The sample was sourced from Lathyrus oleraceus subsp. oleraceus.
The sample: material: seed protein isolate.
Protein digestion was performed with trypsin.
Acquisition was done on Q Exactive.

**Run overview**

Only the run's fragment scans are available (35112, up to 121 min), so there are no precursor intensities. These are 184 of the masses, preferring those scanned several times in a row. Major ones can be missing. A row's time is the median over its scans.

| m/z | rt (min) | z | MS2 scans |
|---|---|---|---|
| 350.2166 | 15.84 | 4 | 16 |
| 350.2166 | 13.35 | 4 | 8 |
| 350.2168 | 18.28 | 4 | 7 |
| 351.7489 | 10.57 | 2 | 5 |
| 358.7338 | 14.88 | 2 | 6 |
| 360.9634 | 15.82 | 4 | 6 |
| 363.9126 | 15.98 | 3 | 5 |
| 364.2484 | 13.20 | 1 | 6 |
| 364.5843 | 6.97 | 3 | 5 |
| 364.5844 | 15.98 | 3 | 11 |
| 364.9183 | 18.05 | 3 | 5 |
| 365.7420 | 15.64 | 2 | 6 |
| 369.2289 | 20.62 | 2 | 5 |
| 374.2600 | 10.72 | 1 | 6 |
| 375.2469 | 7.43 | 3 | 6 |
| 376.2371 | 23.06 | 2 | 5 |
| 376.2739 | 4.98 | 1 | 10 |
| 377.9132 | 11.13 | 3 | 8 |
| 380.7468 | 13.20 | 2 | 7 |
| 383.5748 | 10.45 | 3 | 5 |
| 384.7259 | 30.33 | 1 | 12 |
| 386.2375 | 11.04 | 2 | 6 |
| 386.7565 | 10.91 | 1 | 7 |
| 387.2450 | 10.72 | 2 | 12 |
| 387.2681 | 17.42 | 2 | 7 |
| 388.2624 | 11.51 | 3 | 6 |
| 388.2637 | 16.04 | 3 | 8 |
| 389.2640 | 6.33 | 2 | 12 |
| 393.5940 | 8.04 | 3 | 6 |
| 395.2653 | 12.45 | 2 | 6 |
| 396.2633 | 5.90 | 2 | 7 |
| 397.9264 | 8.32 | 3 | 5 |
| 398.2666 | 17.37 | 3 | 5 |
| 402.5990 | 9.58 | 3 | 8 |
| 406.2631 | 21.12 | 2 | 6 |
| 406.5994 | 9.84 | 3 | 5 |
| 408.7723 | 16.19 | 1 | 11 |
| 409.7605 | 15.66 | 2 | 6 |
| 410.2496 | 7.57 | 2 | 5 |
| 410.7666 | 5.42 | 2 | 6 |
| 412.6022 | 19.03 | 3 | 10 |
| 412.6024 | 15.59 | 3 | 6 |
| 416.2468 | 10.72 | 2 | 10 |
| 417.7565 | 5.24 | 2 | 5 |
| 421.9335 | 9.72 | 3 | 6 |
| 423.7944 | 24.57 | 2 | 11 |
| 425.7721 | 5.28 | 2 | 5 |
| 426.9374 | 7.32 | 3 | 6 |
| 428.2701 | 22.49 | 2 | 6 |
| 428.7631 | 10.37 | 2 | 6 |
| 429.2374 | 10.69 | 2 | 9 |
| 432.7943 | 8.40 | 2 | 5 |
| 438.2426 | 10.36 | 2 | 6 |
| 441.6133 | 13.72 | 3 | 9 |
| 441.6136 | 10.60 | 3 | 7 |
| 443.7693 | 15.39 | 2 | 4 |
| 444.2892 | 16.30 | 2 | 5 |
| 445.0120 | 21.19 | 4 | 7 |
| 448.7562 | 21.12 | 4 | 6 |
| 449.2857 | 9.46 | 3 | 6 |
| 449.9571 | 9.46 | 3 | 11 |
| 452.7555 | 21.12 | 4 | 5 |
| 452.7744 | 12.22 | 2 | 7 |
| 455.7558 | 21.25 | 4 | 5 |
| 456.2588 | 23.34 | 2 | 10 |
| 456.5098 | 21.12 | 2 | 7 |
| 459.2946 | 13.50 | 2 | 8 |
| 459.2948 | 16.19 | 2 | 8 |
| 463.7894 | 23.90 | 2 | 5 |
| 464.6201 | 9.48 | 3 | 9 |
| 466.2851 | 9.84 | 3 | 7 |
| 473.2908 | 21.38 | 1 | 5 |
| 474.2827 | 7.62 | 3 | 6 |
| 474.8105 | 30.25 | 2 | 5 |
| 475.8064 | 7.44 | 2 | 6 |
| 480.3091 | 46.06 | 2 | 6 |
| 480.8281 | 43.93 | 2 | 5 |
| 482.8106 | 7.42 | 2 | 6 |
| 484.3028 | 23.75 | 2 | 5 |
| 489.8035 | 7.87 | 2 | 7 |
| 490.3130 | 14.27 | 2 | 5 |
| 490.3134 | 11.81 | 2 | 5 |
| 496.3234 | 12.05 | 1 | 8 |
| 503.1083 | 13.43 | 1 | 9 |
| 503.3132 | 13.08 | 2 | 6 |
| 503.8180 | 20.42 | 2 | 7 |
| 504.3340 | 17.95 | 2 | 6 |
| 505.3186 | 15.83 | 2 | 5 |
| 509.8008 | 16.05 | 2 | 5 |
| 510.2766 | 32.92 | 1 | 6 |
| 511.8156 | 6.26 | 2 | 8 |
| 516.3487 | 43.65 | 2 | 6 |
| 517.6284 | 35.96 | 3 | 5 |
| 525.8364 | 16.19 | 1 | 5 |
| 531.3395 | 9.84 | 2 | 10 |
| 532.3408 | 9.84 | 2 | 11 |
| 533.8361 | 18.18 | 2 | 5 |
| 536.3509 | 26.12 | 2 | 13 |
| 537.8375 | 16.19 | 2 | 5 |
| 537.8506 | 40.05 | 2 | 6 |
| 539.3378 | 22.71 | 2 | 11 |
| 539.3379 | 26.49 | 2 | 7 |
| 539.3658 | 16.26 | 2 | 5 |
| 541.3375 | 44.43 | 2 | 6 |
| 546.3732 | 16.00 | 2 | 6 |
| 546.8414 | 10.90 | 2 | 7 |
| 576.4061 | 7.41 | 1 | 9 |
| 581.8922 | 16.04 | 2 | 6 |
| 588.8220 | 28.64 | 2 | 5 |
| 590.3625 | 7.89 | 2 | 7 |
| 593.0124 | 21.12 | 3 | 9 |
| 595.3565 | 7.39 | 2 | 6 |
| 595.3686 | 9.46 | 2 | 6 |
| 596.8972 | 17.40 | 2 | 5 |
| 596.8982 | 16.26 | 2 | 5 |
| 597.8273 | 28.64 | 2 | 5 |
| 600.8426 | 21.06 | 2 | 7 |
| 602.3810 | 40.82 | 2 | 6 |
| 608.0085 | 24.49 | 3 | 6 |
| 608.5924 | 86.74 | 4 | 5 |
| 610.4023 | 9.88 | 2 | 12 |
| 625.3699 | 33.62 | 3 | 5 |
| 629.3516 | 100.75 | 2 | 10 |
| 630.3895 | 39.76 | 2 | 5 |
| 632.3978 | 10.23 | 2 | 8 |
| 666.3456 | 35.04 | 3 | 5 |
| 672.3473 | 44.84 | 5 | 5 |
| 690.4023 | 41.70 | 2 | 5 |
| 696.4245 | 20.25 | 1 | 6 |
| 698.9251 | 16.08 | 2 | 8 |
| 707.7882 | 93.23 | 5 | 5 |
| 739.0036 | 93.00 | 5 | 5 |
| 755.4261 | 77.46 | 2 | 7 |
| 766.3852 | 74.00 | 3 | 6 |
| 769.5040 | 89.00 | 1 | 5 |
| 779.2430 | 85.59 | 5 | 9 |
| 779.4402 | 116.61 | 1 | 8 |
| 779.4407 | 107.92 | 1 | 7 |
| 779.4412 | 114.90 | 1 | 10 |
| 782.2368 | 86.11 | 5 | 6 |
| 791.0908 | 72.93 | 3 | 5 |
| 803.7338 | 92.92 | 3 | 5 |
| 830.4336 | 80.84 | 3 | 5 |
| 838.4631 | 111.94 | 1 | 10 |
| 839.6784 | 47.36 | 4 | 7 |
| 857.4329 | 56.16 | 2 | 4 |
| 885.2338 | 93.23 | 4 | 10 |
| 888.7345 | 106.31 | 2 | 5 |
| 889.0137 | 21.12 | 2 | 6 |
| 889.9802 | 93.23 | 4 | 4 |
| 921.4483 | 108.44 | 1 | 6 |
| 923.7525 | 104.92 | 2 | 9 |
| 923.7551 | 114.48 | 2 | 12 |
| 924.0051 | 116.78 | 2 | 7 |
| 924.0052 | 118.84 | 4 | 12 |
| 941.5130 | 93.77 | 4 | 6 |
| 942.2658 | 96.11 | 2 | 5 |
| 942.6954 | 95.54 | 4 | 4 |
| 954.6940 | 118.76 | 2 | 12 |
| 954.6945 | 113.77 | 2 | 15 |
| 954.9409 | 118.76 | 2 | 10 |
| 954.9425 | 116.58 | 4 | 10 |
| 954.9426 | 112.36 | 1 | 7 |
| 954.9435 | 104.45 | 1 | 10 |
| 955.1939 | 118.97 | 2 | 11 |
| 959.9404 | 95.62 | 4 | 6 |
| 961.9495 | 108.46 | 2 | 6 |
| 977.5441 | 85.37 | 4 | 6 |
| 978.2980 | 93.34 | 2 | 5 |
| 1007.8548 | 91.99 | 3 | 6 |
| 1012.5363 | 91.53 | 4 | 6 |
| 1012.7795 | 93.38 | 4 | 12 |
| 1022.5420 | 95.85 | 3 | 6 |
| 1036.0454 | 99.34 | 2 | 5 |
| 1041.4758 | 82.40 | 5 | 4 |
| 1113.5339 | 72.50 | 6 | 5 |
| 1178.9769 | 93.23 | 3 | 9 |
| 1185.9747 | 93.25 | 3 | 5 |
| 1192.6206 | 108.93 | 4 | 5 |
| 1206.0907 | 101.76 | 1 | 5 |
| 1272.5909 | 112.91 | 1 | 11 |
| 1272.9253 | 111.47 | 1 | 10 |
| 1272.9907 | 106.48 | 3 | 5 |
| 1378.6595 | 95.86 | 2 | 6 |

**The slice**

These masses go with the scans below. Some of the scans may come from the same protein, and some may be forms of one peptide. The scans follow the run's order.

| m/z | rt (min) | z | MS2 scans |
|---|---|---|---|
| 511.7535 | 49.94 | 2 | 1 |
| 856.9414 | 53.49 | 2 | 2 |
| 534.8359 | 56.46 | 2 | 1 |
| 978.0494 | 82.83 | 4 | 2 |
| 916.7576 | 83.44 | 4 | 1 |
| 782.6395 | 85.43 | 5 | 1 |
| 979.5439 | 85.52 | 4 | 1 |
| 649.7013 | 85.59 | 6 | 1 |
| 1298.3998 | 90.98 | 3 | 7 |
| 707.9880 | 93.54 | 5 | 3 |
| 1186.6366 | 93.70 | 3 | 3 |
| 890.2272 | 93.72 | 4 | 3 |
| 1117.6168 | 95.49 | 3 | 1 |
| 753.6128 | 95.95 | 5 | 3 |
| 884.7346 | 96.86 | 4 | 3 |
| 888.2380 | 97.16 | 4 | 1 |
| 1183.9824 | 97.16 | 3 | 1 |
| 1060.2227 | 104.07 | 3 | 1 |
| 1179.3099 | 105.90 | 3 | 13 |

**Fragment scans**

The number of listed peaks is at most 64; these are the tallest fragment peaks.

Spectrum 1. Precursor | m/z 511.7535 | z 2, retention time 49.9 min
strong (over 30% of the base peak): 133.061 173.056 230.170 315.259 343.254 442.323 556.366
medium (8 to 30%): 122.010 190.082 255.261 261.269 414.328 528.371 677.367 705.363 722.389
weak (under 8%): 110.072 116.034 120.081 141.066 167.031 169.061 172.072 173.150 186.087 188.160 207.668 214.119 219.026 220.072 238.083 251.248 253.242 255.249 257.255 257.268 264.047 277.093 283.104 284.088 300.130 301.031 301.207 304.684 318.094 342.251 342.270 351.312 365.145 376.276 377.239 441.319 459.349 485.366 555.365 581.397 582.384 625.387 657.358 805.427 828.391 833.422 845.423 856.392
Assignment: [+229.1629]-IVNC[+45.9877]QGN (favoured)
Source protein: Legumin J (LEGJ, P05692), if the peptide is right
What each peak is:
116.034,y1-NH3
133.061,y1
172.072,y2-H2O
173.056,y2-NH3
186.087,int(QG)
190.082,y2
214.119,int(VN)
230.170,tag ion
264.047,int(NC[+45.9877])
300.130,y3-H2O
315.259,a1
343.254,b1
414.328,a2
442.323,b2
528.371,a3
556.366,b3
677.367,a4
705.363,b4
805.427,a5
833.422,b5

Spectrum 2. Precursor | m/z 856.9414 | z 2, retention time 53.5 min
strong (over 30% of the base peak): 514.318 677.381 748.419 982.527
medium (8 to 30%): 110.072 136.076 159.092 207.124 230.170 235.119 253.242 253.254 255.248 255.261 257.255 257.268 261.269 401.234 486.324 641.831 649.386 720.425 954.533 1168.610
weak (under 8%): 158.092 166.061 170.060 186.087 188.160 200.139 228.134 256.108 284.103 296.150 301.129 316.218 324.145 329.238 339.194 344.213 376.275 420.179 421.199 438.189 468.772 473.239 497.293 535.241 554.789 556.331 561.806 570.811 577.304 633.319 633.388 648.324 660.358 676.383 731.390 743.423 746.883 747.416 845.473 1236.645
Assignment: (tmt)-NGIYAPHWNINAN (secure)
Source protein: Legumin J (LEGJ, P05692) (or a close relative)
What each peak is:
110.072,immonium H
136.076,immonium Y
159.092,immonium W
186.087,y2-H2O
200.139,int(NI-CO)
207.124,int(PH-CO)
228.134,int(NI)
230.170,tag ion
235.119,int(PH)
296.150,int(HW-CO)
301.129,int(WN)
316.218,a1
324.145,int(HW)
344.213,b1
401.234,b2
421.199,int(PHW)
438.189,int(HWN)
486.324,a3
497.293,b3-NH3
514.318,b3
535.241,int(PHWN)
633.319,b9-NH3^2
641.831,b9^2
648.324,int(PHWNI)
649.386,a4
660.358,b4-NH3
677.381,b4
720.425,a5
731.390,b5-NH3
746.883,b11-NH3^2
748.419,b5
845.473,b6
954.533,a7
982.527,b7
1168.610,b8

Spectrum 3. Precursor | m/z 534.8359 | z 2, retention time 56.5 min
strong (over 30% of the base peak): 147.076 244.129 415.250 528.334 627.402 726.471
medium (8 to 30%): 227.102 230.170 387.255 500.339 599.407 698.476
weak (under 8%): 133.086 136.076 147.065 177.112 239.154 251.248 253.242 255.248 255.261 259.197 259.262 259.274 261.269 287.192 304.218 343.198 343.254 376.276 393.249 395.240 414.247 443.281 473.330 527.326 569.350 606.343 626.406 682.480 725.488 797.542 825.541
Assignment: (tmt)-GQLVVVPQ (secure)
Source protein: Legumin J (LEGJ, P05692) (or a close relative)
What each peak is:
147.076,y1
227.102,y2-NH3
230.170,tag ion
244.129,y2
259.197,a1
287.192,b1
343.198,y3
387.255,a2
415.250,b2
500.339,a3
528.334,b3
599.407,a4
627.402,b4
698.476,a5
726.471,b5
797.542,a6
825.541,b6

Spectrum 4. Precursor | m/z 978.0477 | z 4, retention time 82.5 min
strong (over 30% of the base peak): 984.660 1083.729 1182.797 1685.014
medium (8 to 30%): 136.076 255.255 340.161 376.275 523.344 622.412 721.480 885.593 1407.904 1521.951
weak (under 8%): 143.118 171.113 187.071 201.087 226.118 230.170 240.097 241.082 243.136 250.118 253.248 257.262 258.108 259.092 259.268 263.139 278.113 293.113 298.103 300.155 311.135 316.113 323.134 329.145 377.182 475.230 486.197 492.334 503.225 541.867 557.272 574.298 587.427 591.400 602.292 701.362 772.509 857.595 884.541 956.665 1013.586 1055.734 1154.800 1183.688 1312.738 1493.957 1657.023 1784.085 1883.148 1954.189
Assignment: not identified

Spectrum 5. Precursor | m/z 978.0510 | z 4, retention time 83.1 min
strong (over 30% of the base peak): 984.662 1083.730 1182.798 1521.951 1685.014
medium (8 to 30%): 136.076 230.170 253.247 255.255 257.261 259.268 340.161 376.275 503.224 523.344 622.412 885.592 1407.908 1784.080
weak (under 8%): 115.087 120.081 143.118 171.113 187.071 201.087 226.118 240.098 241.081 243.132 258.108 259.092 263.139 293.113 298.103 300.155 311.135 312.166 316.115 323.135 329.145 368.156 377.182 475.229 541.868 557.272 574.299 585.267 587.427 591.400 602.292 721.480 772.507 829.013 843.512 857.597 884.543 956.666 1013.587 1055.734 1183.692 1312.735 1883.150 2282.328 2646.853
Assignment: unknown

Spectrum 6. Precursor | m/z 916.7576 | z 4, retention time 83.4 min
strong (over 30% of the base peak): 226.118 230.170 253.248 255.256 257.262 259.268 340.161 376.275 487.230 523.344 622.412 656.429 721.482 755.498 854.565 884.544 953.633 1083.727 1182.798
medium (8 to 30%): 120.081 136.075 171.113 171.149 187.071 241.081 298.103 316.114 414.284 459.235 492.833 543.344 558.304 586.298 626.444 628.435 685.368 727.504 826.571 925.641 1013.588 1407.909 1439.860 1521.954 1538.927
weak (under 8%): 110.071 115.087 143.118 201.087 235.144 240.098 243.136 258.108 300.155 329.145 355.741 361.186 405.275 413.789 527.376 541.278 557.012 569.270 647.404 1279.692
Assignment: K(tmt)GQLVVVPQNFVVAEQAGEEEGLEYVVFK(tmt) (probable)
Source protein: Legumin J (LEGJ, P05692) (or a close relative)
What each peak is:
120.081,immonium F
136.075,immonium Y
143.118,int(VA-CO)
171.113,int(VA)
187.071,int(GE)
201.087,int(AE)
226.118,int(PQ)
230.170,tag ion
240.098,int(EQ-H2O)
258.108,int(EQ)
298.103,int(GEE-H2O)
300.155,int(VAE)
316.114,int(GEE)
329.145,int(AEQ)
340.161,int(PQN)
361.186,int(NFV)
376.275,y1
487.230,int(PQNF)
523.344,y2
543.344,b3
586.298,int(PQNFV)
622.412,y3
628.435,a4
656.429,b4
685.368,int(PQNFVV)
721.482,y4
727.504,a5
755.498,b5
826.571,a6
854.565,b6
884.544,y5
925.641,a7
953.633,b7
1013.588,y6
1439.860,b11
1538.927,b12

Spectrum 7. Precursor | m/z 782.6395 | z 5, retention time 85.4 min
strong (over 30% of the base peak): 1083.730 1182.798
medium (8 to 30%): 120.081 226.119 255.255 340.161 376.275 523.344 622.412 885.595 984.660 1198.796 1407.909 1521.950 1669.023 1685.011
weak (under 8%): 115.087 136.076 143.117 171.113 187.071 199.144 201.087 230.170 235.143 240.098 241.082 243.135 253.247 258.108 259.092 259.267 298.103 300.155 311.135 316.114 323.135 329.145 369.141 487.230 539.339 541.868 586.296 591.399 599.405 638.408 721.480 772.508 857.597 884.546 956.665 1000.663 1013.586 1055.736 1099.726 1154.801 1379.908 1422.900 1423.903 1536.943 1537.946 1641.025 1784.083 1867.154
Compared with scan 6, the neutral mass is about 245.16 Da heavier. The peaks in common include that scan's y1, y2, y3, y4, y5 and y6. Moved by the same mass: that scan's b11 to 1685.011, b12 to 1784.083.
Assignment: (tmt)-K(tmt)GQLVVVP(ox)QNFVVAEQAGEEEGLEYVVFK(tmt) (favoured)
Source protein: Legumin J (LEGJ, P05692) (or a close relative), if the peptide is right
What each peak is:
120.081,immonium F
136.076,immonium Y
143.117,int(VA-CO)
171.113,int(VA)
187.071,int(GE)
199.144,int(VV)
201.087,int(AE)
230.170,tag ion
240.098,int(EQ-H2O)
241.082,int(EE-H2O)
243.135,int(LE)
258.108,int(EQ)
259.092,int(EE)
298.103,int(GEE-H2O)
300.155,int(VAE)
311.135,int(AEQ-H2O)
316.114,int(GEE)
329.145,int(AEQ)
376.275,y1
523.344,y2
622.412,y3
721.480,y4
772.508,b3
857.597,a4
884.546,y5
885.595,b4
956.665,a5
984.660,b5
1013.586,y6
1055.736,a6
1083.730,b6
1154.801,a7
1182.798,b7
1423.903,b9
1537.946,b10
1685.011,b11
1784.083,b12

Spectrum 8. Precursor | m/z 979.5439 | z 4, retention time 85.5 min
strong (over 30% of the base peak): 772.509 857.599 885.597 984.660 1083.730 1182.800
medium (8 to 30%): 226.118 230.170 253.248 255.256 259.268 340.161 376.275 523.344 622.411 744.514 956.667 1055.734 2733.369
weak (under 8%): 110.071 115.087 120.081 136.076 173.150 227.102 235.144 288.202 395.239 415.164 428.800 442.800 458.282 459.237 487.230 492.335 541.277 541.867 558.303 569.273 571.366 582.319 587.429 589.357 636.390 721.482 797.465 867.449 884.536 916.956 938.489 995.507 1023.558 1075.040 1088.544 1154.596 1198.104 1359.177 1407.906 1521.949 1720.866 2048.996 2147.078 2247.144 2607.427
Relative to scan 6, this peptide measures about 251.15 Da heavier. The peaks in common include scan 6's y1, y2, y3, y4 and y5.
Assignment: (tmt)-K(tmt)GQLVVVPQNFVVAEQAGEEEGLEYVVFK(tmt) with a sodium ion in place of a proton (+21.982 Da) (unlocalised) (probable)
Source protein: Legumin J (LEGJ, P05692) (or a close relative)
What each peak is:
120.081,immonium F
136.076,immonium Y
226.118,int(PQ)
230.170,tag ion
340.161,int(PQN)
376.275,y1
487.230,int(PQNF)
523.344,y2
587.429,b1
622.411,y3
721.482,y4
744.514,a3
772.509,b3
857.599,a4
884.536,y5
885.597,b4
956.667,a5
984.660,b5
1055.734,a6
1083.730,b6
1182.800,b7
1407.906,b9
1521.949,b10
1720.866,y13
2048.996,y16
2247.144,y18
2733.369,y22

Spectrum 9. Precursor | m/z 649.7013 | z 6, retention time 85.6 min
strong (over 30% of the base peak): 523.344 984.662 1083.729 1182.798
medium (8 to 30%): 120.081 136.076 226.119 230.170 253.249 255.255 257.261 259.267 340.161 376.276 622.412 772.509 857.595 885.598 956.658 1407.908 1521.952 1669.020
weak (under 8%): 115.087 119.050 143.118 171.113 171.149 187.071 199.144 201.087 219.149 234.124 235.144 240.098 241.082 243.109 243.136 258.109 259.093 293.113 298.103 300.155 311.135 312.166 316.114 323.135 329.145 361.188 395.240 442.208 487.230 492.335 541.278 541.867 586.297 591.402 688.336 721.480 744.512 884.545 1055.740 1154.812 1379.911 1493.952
Against scan 6, this peptide measures about 229.16 Da heavier. Shared peaks include that scan's y1, y2, y3, y4 and y5. Moved by the same mass: that scan's b3 to 772.509, b4 to 885.598, b5 to 984.662, b6 to 1083.729, b7 to 1182.798.
Assignment: (tmt)-K(tmt)GQLVVVPQNFVVAEQAGEEEGLEYVVFK(tmt) (probable)
Source protein: Legumin J (LEGJ, P05692) (or a close relative)
What each peak is:
120.081,immonium F
136.076,immonium Y
143.118,int(VA-CO)
171.113,int(VA)
171.149,int(VV-CO)
187.071,int(GE)
199.144,int(VV)
201.087,int(AE)
226.119,int(PQ)
230.170,tag ion
240.098,int(EQ-H2O)
241.082,int(EE-H2O)
243.109,int(QN)
243.136,int(LE)
258.109,int(EQ)
259.093,int(EE)
293.113,int(EY)
298.103,int(GEE-H2O)
300.155,int(VAE)
311.135,int(AEQ-H2O)
316.114,int(GEE)
329.145,int(AEQ)
340.161,int(PQN)
361.188,int(NFV)
376.276,y1
487.230,int(PQNF)
523.344,y2
586.297,int(PQNFV)
622.412,y3
721.480,y4
744.512,a3
772.509,b3
857.595,a4
884.545,y5
885.598,b4
984.662,b5
1055.740,a6
1083.729,b6
1182.798,b7
1379.911,a9
1407.908,b9
1493.952,a10
1521.952,b10
1669.020,b11

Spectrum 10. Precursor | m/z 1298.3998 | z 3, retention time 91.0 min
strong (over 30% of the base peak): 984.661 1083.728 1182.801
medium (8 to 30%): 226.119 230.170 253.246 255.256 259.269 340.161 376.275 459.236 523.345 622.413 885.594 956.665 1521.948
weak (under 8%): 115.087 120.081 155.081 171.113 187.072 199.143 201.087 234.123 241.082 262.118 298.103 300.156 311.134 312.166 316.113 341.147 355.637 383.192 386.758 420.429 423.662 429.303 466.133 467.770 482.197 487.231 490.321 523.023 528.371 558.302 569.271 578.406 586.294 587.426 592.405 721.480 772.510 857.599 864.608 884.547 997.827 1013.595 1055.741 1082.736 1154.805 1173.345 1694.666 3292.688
The same neutral mass as scan 9, at another charge, but 5 min later. Shared peaks include that scan's b6, b7, b10, y1, y2, y3, y4 and y5.
Assignment: (tmt)-K(tmt)GQLVVVPQNFVVAEQAGEEEGLEYVVFK(tmt) (probable)
Source protein: Legumin J (LEGJ, P05692) (or a close relative)
What each peak is:
120.081,immonium F
171.113,int(VA)
187.072,int(GE)
199.143,int(VV)
201.087,int(AE)
226.119,int(PQ)
230.170,tag ion
234.123,int(NF-CO)
262.118,int(NF)
298.103,int(GEE-H2O)
300.156,int(VAE)
316.113,int(GEE)
340.161,int(PQN)
376.275,y1
386.758,b3^2
487.231,int(PQNF)
523.345,y2
586.294,int(PQNFV)
587.426,b1
622.413,y3
721.480,y4
772.510,b3
857.599,a4
884.547,y5
885.594,b4
956.665,a5
984.661,b5
1013.595,y6
1055.741,a6
1083.728,b6
1154.805,a7
1182.801,b7
1521.948,b10

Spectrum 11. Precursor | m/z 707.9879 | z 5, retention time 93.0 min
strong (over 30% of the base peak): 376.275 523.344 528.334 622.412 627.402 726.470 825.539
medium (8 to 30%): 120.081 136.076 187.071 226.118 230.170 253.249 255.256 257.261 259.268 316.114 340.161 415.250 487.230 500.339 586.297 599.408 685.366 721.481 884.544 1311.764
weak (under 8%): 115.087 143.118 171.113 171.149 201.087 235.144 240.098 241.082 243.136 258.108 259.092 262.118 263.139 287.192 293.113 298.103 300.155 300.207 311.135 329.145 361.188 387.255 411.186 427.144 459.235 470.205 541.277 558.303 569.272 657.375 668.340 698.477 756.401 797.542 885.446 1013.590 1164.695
Relative to scan 6, the neutral mass is about 128.10 Da lighter. Shared peaks include that scan's y1, y2, y3, y4, y5 and y6. Moved by the same mass: scan 6's b3 to 415.250 (b2 here), b4 to 528.334 (b3 here), b5 to 627.402 (b4 here), b6 to 726.470 (b5 here), b7 to 825.539 (b6 here).
Assignment: (tmt)-GQLVVVPQNFVVAEQAGEEEGLEYVVFK(tmt) (secure)
Source protein: Legumin J (LEGJ, P05692) (or a close relative)
What each peak is:
120.081,immonium F
136.076,immonium Y
143.118,int(VA-CO)
171.113,int(VA)
187.071,int(GE)
201.087,int(AE)
226.118,int(PQ)
230.170,tag ion
235.144,int(YV-CO)
240.098,int(EQ-H2O)
241.082,int(EE-H2O)
243.136,int(LE)
258.108,int(EQ)
259.092,int(EE)
262.118,int(NF)
263.139,int(YV)
287.192,b1
293.113,int(EY)
298.103,int(GEE-H2O)
300.155,int(VAE)
311.135,int(AEQ-H2O)
316.114,int(GEE)
329.145,int(AEQ)
340.161,int(PQN)
361.188,int(NFV)
376.275,y1
387.255,a2
415.250,b2
487.230,int(PQNF)
500.339,a3
523.344,y2
528.334,b3
586.297,int(PQNFV)
599.408,a4
622.412,y3
627.402,b4
685.366,int(PQNFVV)
698.477,a5
721.481,y4
726.470,b5
797.542,a6
825.539,b6
884.544,y5
1013.590,y6
1164.695,b9
1311.764,b10

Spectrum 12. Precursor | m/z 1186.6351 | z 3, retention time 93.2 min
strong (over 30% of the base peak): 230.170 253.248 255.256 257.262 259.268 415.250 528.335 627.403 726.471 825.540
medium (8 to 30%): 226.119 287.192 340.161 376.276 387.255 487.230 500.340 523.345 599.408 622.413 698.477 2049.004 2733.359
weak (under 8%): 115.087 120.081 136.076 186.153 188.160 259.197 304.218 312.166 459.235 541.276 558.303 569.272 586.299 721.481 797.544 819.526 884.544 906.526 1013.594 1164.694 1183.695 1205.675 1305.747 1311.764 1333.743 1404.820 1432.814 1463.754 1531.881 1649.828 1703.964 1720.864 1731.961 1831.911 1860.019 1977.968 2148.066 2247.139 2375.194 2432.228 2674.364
Compared with scan 11, the neutral mass is about 21.98 Da heavier. Recurring here: scan 11's b9, b10, y1, y2, y3, y4, y5 and y6.
Assignment: (tmt)-GQLVVVPQNFVVAEQAGEEEGLEYVVFK(tmt) + a sodium ion in place of a proton (+21.982 Da) (site open) (probable)
Source protein: Legumin J (LEGJ, P05692) (or a close relative)
What each peak is:
120.081,immonium F
136.076,immonium Y
226.119,int(PQ)
230.170,tag ion
259.197,a1
287.192,b1
340.161,int(PQN)
376.276,y1
387.255,a2
415.250,b2
487.230,int(PQNF)
500.340,a3
523.345,y2
528.335,b3
586.299,int(PQNFV)
599.408,a4
622.413,y3
627.403,b4
698.477,a5
721.481,y4
726.471,b5
797.544,a6
825.540,b6
884.544,y5
1013.594,y6
1164.694,b9
1183.695,y8
1311.764,b10
1463.754,y10
1649.828,y12
1720.864,y13
1977.968,y15
2049.004,y16
2148.066,y17
2247.139,y18
2375.194,b20
2432.228,b21
2674.364,b23
2733.359,y22

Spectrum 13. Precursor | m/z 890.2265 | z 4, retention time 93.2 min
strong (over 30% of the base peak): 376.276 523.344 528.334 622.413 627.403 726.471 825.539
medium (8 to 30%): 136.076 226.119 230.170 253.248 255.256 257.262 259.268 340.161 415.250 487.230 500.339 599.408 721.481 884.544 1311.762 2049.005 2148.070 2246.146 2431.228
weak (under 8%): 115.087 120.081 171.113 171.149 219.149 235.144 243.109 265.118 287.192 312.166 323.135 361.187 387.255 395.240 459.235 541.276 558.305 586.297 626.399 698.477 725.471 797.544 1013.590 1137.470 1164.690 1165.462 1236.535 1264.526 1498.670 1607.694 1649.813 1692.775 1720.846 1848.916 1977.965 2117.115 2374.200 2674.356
Same neutral mass as scan 12, at another charge and at about the same time. A modification may sit on another residue here, which would move the fragments between the two sites. The peaks in common include scan 12's y4, y5, y6, y12, y13, y15, y16 and y17.
Assignment: (tmt)-GQLVVVPQNFVVAEQAGEEEGLEYVVFK(tmt) with a sodium ion in place of a proton (+21.982 Da) (unlocalised) (probable)
Source protein: Legumin J (LEGJ, P05692) (or a close relative)
What each peak is:
120.081,immonium F
136.076,immonium Y
171.113,int(VA)
226.119,int(PQ)
230.170,tag ion
243.109,int(QN)
287.192,b1
340.161,int(PQN)
361.187,int(NFV)
376.276,y1
387.255,a2
415.250,b2
487.230,int(PQNF)
500.339,a3
523.344,y2
528.334,b3
586.297,int(PQNFV)
599.408,a4
622.413,y3
627.403,b4
698.477,a5
721.481,y4
726.471,b5
797.544,a6
825.539,b6
884.544,y5
1013.590,y6
1164.690,b9
1311.762,b10
1649.813,y12
1720.846,y13
1848.916,y14
1977.965,y15
2049.005,y16
2148.070,y17
2246.146,b19
2674.356,b23

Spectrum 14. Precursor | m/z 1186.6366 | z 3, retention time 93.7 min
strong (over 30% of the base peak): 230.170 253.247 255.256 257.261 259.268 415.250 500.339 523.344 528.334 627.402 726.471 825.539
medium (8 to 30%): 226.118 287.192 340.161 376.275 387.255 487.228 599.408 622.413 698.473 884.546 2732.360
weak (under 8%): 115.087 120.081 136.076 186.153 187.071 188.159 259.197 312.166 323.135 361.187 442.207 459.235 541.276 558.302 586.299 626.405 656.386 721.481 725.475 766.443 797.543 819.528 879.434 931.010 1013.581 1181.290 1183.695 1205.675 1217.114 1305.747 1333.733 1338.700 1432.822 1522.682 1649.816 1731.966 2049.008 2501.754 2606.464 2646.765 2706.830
Same precursor as scan 12. Recurring here: that scan's y2, y3, y4, y5, y6, y8, y12 and y16.
Assignment: (tmt)-GQLVVVPQNFVVAEQAGEEEGLEYVVFK(tmt) and a sodium ion in place of a proton (+21.982 Da), position not fixed by the fragments (probable)
Source protein: Legumin J (LEGJ, P05692) (or a close relative)
What each peak is:
120.081,immonium F
136.076,immonium Y
187.071,int(GE)
226.118,int(PQ)
230.170,tag ion
259.197,a1
287.192,b1
340.161,int(PQN)
361.187,int(NFV)
376.275,y1
387.255,a2
415.250,b2
487.228,int(PQNF)
500.339,a3
523.344,y2
528.334,b3
586.299,int(PQNFV)
599.408,a4
622.413,y3
627.402,b4
698.473,a5
721.481,y4
726.471,b5
797.543,a6
825.539,b6
884.546,y5
1013.581,y6
1183.695,y8
1649.816,y12
2049.008,y16

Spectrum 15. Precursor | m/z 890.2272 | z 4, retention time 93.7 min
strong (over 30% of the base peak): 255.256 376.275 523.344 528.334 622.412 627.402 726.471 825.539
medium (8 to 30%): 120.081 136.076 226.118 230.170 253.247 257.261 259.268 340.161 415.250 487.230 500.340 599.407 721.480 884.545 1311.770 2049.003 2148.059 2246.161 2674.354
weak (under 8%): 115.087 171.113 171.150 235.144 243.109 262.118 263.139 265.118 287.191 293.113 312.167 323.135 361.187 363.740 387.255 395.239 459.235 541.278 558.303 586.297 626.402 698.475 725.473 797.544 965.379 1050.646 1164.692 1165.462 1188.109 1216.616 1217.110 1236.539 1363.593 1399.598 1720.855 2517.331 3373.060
Same precursor as scan 13. A modification may sit on another residue here, which would move the fragments between the two sites. The peaks in common include scan 13's b23, y1, y2, y3, y4, y5, y16 and y17.
Assignment: (tmt)-GQLVVVPQNFVVAEQAGEEEGLEYVVFK(tmt) and a sodium ion in place of a proton (+21.982 Da), position not fixed by the fragments (probable)
Source protein: Legumin J (LEGJ, P05692) (or a close relative)
What each peak is:
120.081,immonium F
136.076,immonium Y
171.113,int(VA)
226.118,int(PQ)
230.170,tag ion
235.144,int(YV-CO)
243.109,int(QN)
262.118,int(NF)
263.139,int(YV)
265.118,int(EY-CO)
287.191,b1
293.113,int(EY)
340.161,int(PQN)
361.187,int(NFV)
376.275,y1
387.255,a2
415.250,b2
487.230,int(PQNF)
500.340,a3
523.344,y2
528.334,b3
586.297,int(PQNFV)
599.407,a4
622.412,y3
627.402,b4
698.475,a5
721.480,y4
726.471,b5
797.544,a6
825.539,b6
884.545,y5
1050.646,b8
1164.692,b9
1311.770,b10
2049.003,y16
2148.059,y17
2246.161,b19
2674.354,b23

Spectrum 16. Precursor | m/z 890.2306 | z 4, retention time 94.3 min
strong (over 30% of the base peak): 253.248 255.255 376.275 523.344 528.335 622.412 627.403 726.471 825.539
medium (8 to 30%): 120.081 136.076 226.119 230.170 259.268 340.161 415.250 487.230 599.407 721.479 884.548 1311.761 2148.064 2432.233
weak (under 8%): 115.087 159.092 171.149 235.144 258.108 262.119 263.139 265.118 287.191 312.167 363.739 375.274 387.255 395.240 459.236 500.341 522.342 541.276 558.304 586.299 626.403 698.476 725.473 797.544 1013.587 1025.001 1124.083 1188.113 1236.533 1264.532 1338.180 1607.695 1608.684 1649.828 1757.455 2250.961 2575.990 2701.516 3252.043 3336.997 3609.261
Same neutral mass as scan 14, in a different charge state. A modification may sit on another residue here, which would move the fragments between the two sites. Shared peaks include scan 14's b6, y1, y2, y3, y4, y5, y6 and y12.
Assignment: (tmt)-GQLVVVPQNFVVAEQAGEEEGLEYVVFK(tmt) plus a sodium ion in place of a proton (+21.982 Da), site not determined (probable)
Source protein: Legumin J (LEGJ, P05692) (or a close relative)
What each peak is:
120.081,immonium F
136.076,immonium Y
226.119,int(PQ)
230.170,tag ion
235.144,int(YV-CO)
258.108,int(EQ)
262.119,int(NF)
263.139,int(YV)
287.191,b1
340.161,int(PQN)
376.275,y1
387.255,a2
415.250,b2
487.230,int(PQNF)
500.341,a3
523.344,y2
528.335,b3
586.299,int(PQNFV)
599.407,a4
622.412,y3
627.403,b4
698.476,a5
721.479,y4
726.471,b5
797.544,a6
825.539,b6
884.548,y5
1013.587,y6
1025.001,y16^2
1311.761,b10
1649.828,y12
2148.064,y17
2432.233,b21

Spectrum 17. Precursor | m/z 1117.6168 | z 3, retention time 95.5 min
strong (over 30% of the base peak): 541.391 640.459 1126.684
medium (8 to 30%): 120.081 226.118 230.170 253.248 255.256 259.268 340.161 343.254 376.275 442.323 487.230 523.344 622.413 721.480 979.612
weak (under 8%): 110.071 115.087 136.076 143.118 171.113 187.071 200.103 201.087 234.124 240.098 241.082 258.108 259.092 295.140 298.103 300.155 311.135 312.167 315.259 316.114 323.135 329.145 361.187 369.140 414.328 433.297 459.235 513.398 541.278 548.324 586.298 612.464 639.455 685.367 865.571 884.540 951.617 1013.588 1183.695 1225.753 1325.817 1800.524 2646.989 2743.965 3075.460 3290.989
Compared with scan 11, the neutral mass is about 185.07 Da lighter. Recurring here: scan 11's y1, y2, y3, y4, y5 and y6. Shifted by that mass: that scan's b3 to 343.254 (b1 here), b4 to 442.323 (b2 here), b5 to 541.391 (b3 here), b6 to 640.459 (b4 here), b9 to 979.612 (b7 here).
Assignment: (tmt)-LVVVPQNFVVAEQAGEEEGLEYVVFK(tmt) (secure)
Source protein: Legumin J (LEGJ, P05692) (or a close relative)
What each peak is:
120.081,immonium F
136.076,immonium Y
143.118,int(VA-CO)
171.113,int(VA)
187.071,int(GE)
200.103,int(QA)
201.087,int(AE)
226.118,int(PQ)
230.170,tag ion
240.098,int(EQ-H2O)
241.082,int(EE-H2O)
258.108,int(EQ)
259.092,int(EE)
298.103,int(GEE-H2O)
300.155,int(VAE)
311.135,int(AEQ-H2O)
315.259,a1
316.114,int(GEE)
329.145,int(AEQ)
340.161,int(PQN)
343.254,b1
361.187,int(NFV)
376.275,y1
414.328,a2
442.323,b2
487.230,int(PQNF)
513.398,a3
523.344,y2
541.391,b3
586.298,int(PQNFV)
612.464,a4
622.413,y3
640.459,b4
685.367,int(PQNFVV)
721.480,y4
865.571,b6
884.540,y5
951.617,a7
979.612,b7
1013.588,y6
1126.684,b8
1183.695,y8
1225.753,b9

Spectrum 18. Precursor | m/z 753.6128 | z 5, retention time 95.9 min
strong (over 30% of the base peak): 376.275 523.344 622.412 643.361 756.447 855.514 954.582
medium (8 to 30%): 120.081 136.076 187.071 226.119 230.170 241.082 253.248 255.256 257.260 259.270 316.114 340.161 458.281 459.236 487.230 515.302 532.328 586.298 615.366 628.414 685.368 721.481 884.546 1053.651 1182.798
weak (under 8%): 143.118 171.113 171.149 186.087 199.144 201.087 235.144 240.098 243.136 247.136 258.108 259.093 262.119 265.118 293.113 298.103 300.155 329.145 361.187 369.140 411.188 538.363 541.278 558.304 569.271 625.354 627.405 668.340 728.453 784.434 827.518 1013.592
Assignment: (tmt)-K(succ)GQLVVVPQNFVVAEQAGEEEGLEYVVFK(tmt) (uncertain)
Source protein: Legumin J (LEGJ, P05692) (or a close relative), if the peptide is right
What each peak is:
120.081,immonium F
136.076,immonium Y
143.118,int(VA-CO)
171.113,int(VA)
171.149,int(VV-CO)
186.087,int(GQ)
187.071,int(GE)
199.144,int(VV)
201.087,int(AE)
226.119,int(PQ)
230.170,tag ion
240.098,int(EQ-H2O)
241.082,int(EE-H2O)
243.136,int(LE)
258.108,int(EQ)
259.093,int(EE)
262.119,int(NF)
265.118,int(EY-CO)
293.113,int(EY)
298.103,int(GEE-H2O)
300.155,int(VAE)
316.114,int(GEE)
329.145,int(AEQ)
340.161,int(PQN)
361.187,int(NFV)
376.275,y1
458.281,b1
487.230,int(PQNF)
515.302,b2
523.344,y2
586.298,int(PQNFV)
615.366,a3
622.412,y3
625.354,b3-H2O
643.361,b3
685.368,int(PQNFVV)
721.481,y4
728.453,a4
756.447,b4
827.518,a5
855.514,b5
884.546,y5
954.582,b6
1013.592,y6
1053.651,b7

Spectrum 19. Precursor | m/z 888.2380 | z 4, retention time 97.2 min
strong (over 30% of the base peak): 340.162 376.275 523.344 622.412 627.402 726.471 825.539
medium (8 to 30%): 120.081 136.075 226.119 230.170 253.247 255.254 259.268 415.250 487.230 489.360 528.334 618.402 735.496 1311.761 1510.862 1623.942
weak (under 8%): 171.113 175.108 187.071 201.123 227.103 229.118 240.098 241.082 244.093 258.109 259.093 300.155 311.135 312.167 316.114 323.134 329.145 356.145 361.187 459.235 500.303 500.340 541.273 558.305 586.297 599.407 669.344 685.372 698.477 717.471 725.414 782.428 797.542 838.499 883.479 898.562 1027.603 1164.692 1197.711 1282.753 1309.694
Assignment: no reliable match

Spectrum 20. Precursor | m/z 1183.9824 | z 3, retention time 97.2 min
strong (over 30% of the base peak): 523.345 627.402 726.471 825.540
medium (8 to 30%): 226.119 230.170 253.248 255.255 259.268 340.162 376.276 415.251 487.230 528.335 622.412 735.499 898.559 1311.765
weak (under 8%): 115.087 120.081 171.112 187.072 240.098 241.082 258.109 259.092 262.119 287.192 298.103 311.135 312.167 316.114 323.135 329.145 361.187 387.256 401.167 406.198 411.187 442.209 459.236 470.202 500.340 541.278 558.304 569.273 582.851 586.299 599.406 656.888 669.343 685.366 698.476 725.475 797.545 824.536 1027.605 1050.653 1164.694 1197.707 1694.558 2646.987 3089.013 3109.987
Assignment: unidentified

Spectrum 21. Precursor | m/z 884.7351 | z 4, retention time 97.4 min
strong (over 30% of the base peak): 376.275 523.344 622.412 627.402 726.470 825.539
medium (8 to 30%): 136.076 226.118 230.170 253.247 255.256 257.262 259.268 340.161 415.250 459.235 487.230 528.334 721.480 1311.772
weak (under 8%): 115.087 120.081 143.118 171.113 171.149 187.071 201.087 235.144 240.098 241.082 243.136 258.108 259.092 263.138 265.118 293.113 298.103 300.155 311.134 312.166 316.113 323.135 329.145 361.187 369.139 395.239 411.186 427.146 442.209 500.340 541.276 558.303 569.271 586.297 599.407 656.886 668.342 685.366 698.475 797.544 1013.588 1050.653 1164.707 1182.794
The same neutral mass as scan 11, in a different charge state, but 4 min later. The peaks in common include scan 11's b5, b6, b10, y1, y2, y3, y4 and y6.
Assignment: (tmt)-GQLVVVPQNFVVAEQAGEEEGLEYVVFK(tmt) (probable)
Source protein: Legumin J (LEGJ, P05692) (or a close relative)
What each peak is:
120.081,immonium F
136.076,immonium Y
143.118,int(VA-CO)
171.113,int(VA)
187.071,int(GE)
201.087,int(AE)
226.118,int(PQ)
230.170,tag ion
235.144,int(YV-CO)
240.098,int(EQ-H2O)
241.082,int(EE-H2O)
243.136,int(LE)
258.108,int(EQ)
259.092,int(EE)
263.138,int(YV)
265.118,int(EY-CO)
293.113,int(EY)
298.103,int(GEE-H2O)
300.155,int(VAE)
311.134,int(AEQ-H2O)
316.113,int(GEE)
329.145,int(AEQ)
340.161,int(PQN)
361.187,int(NFV)
376.275,y1
415.250,b2
487.230,int(PQNF)
500.340,a3
523.344,y2
528.334,b3
586.297,int(PQNFV)
599.407,a4
622.412,y3
627.402,b4
685.366,int(PQNFVV)
698.475,a5
721.480,y4
726.470,b5
797.544,a6
825.539,b6
1013.588,y6
1050.653,b8
1311.772,b10

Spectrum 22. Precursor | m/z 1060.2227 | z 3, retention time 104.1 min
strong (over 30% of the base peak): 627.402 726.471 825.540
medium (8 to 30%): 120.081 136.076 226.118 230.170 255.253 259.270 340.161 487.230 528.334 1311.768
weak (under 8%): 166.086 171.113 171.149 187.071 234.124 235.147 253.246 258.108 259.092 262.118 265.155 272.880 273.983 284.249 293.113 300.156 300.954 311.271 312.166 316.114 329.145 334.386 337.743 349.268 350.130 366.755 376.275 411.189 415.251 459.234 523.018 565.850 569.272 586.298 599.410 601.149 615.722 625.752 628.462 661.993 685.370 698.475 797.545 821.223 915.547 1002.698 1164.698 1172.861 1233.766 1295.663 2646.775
Against scan 11, the neutral mass is about 357.26 Da lighter. Shared peaks include scan 11's b2, b3, b4, b5, b6, b9 and b10. Moved by the same mass: that scan's y2 to 166.086 (y1 here), y3 to 265.155 (y2 here).
Assignment: (tmt)-GQLVVVPQNFVVAEQAGEEEGLEYVVF (probable)
Source protein: Legumin J (LEGJ, P05692) (or a close relative)
What each peak is:
120.081,immonium F
136.076,immonium Y
166.086,y1
171.113,int(VA)
187.071,int(GE)
226.118,int(PQ)
230.170,tag ion
234.124,int(NF-CO)
258.108,int(EQ)
259.092,int(EE)
262.118,int(NF)
265.155,y2
293.113,int(EY)
300.156,int(VAE)
316.114,int(GEE)
329.145,int(AEQ)
340.161,int(PQN)
415.251,b2
487.230,int(PQNF)
528.334,b3
586.298,int(PQNFV)
599.410,a4
627.402,b4
685.370,int(PQNFVV)
698.475,a5
726.471,b5
797.545,a6
825.540,b6
1164.698,b9
1311.768,b10

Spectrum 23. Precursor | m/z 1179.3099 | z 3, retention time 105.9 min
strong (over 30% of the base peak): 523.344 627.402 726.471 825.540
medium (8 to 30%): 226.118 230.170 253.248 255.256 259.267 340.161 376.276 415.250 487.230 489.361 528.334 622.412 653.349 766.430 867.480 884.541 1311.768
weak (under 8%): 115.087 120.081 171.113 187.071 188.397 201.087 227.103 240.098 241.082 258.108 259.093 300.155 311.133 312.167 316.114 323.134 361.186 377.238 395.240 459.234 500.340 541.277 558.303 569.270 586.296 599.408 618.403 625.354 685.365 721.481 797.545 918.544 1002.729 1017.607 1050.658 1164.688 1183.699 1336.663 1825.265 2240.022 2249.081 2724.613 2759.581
Same neutral mass as scan 21, at another charge, but 8 min later. Shared peaks include scan 21's b5, b6, b8, b10, y1, y2, y3 and y4.
Assignment: (tmt)-GQLVVVPQNFVVAEQAGEEEGLEYVVFK(tmt) (secure)
Source protein: Legumin J (LEGJ, P05692) (or a close relative)
What each peak is:
120.081,immonium F
171.113,int(VA)
187.071,int(GE)
201.087,int(AE)
226.118,int(PQ)
230.170,tag ion
240.098,int(EQ-H2O)
241.082,int(EE-H2O)
258.108,int(EQ)
259.093,int(EE)
300.155,int(VAE)
316.114,int(GEE)
340.161,int(PQN)
361.186,int(NFV)
376.276,y1
415.250,b2
487.230,int(PQNF)
500.340,a3
523.344,y2
528.334,b3
586.296,int(PQNFV)
599.408,a4
622.412,y3
627.402,b4
685.365,int(PQNFVV)
721.481,y4
726.471,b5
797.545,a6
825.540,b6
884.541,y5
1050.658,b8
1164.688,b9
1183.699,y8
1311.768,b10

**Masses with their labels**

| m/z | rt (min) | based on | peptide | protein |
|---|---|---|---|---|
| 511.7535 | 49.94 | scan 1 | [+229.1629]-IVNC[+45.9877]QGN (uncertain) | LEGJ, if the peptide is right |
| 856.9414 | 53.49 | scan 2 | (tmt)-NGIYAPHWNINAN | LEGJ (or a close relative) |
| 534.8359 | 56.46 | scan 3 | (tmt)-GQLVVVPQ | LEGJ (or a close relative) |
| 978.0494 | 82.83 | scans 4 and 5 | not assigned | - |
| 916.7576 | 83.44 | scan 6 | K(tmt)GQLVVVPQNFVVAEQAGEEEGLEYVVFK(tmt) | LEGJ (or a close relative) |
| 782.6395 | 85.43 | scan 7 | (tmt)-K(tmt)GQLVVVP(ox)QNFVVAEQAGEEEGLEYVVFK(tmt) (uncertain) | LEGJ (or a close relative), if the peptide is right |
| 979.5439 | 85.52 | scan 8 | (tmt)-K(tmt)GQLVVVPQNFVVAEQAGEEEGLEYVVFK(tmt) with a sodium ion in place of a proton (+21.982 Da) (unlocalised) | LEGJ (or a close relative) |
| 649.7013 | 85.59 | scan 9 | (tmt)-K(tmt)GQLVVVPQNFVVAEQAGEEEGLEYVVFK(tmt) | LEGJ (or a close relative) |
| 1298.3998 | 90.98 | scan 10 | (tmt)-K(tmt)GQLVVVPQNFVVAEQAGEEEGLEYVVFK(tmt) | LEGJ (or a close relative) |
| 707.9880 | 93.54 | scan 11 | (tmt)-GQLVVVPQNFVVAEQAGEEEGLEYVVFK(tmt) | LEGJ (or a close relative) |
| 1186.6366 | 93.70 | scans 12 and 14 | (tmt)-GQLVVVPQNFVVAEQAGEEEGLEYVVFK(tmt) + a sodium ion in place of a proton (+21.982 Da) (site open) | LEGJ (or a close relative) |
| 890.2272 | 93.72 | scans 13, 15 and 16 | (tmt)-GQLVVVPQNFVVAEQAGEEEGLEYVVFK(tmt) with a sodium ion in place of a proton (+21.982 Da); the site is not settled | LEGJ (or a close relative) |
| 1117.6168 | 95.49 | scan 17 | (tmt)-LVVVPQNFVVAEQAGEEEGLEYVVFK(tmt) | LEGJ (or a close relative) |
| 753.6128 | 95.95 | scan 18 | (tmt)-K(succ)GQLVVVPQNFVVAEQAGEEEGLEYVVFK(tmt) (only a guess) | LEGJ (or a close relative), if the peptide is right |
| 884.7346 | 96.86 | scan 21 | (tmt)-GQLVVVPQNFVVAEQAGEEEGLEYVVFK(tmt) | LEGJ (or a close relative) |
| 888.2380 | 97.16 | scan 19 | not assigned | - |
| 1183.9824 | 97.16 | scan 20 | not assigned | - |
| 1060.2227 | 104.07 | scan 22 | (tmt)-GQLVVVPQNFVVAEQAGEEEGLEYVVF | LEGJ (or a close relative) |
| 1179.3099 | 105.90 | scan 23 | (tmt)-GQLVVVPQNFVVAEQAGEEEGLEYVVFK(tmt) | LEGJ (or a close relative) |

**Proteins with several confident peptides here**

- Scans 2, 3, 6, 8, 9, 10, 11, 12, 13, 14, 15, 16, 17, 21, 22 and 23: 6 peptides of Legumin J (LEGJ, P05692). These scans cover residues 379-391 and 420-448 of its 503 residues. Each could also come from a close relative. Scans 1, 7 and 18 may belong here too.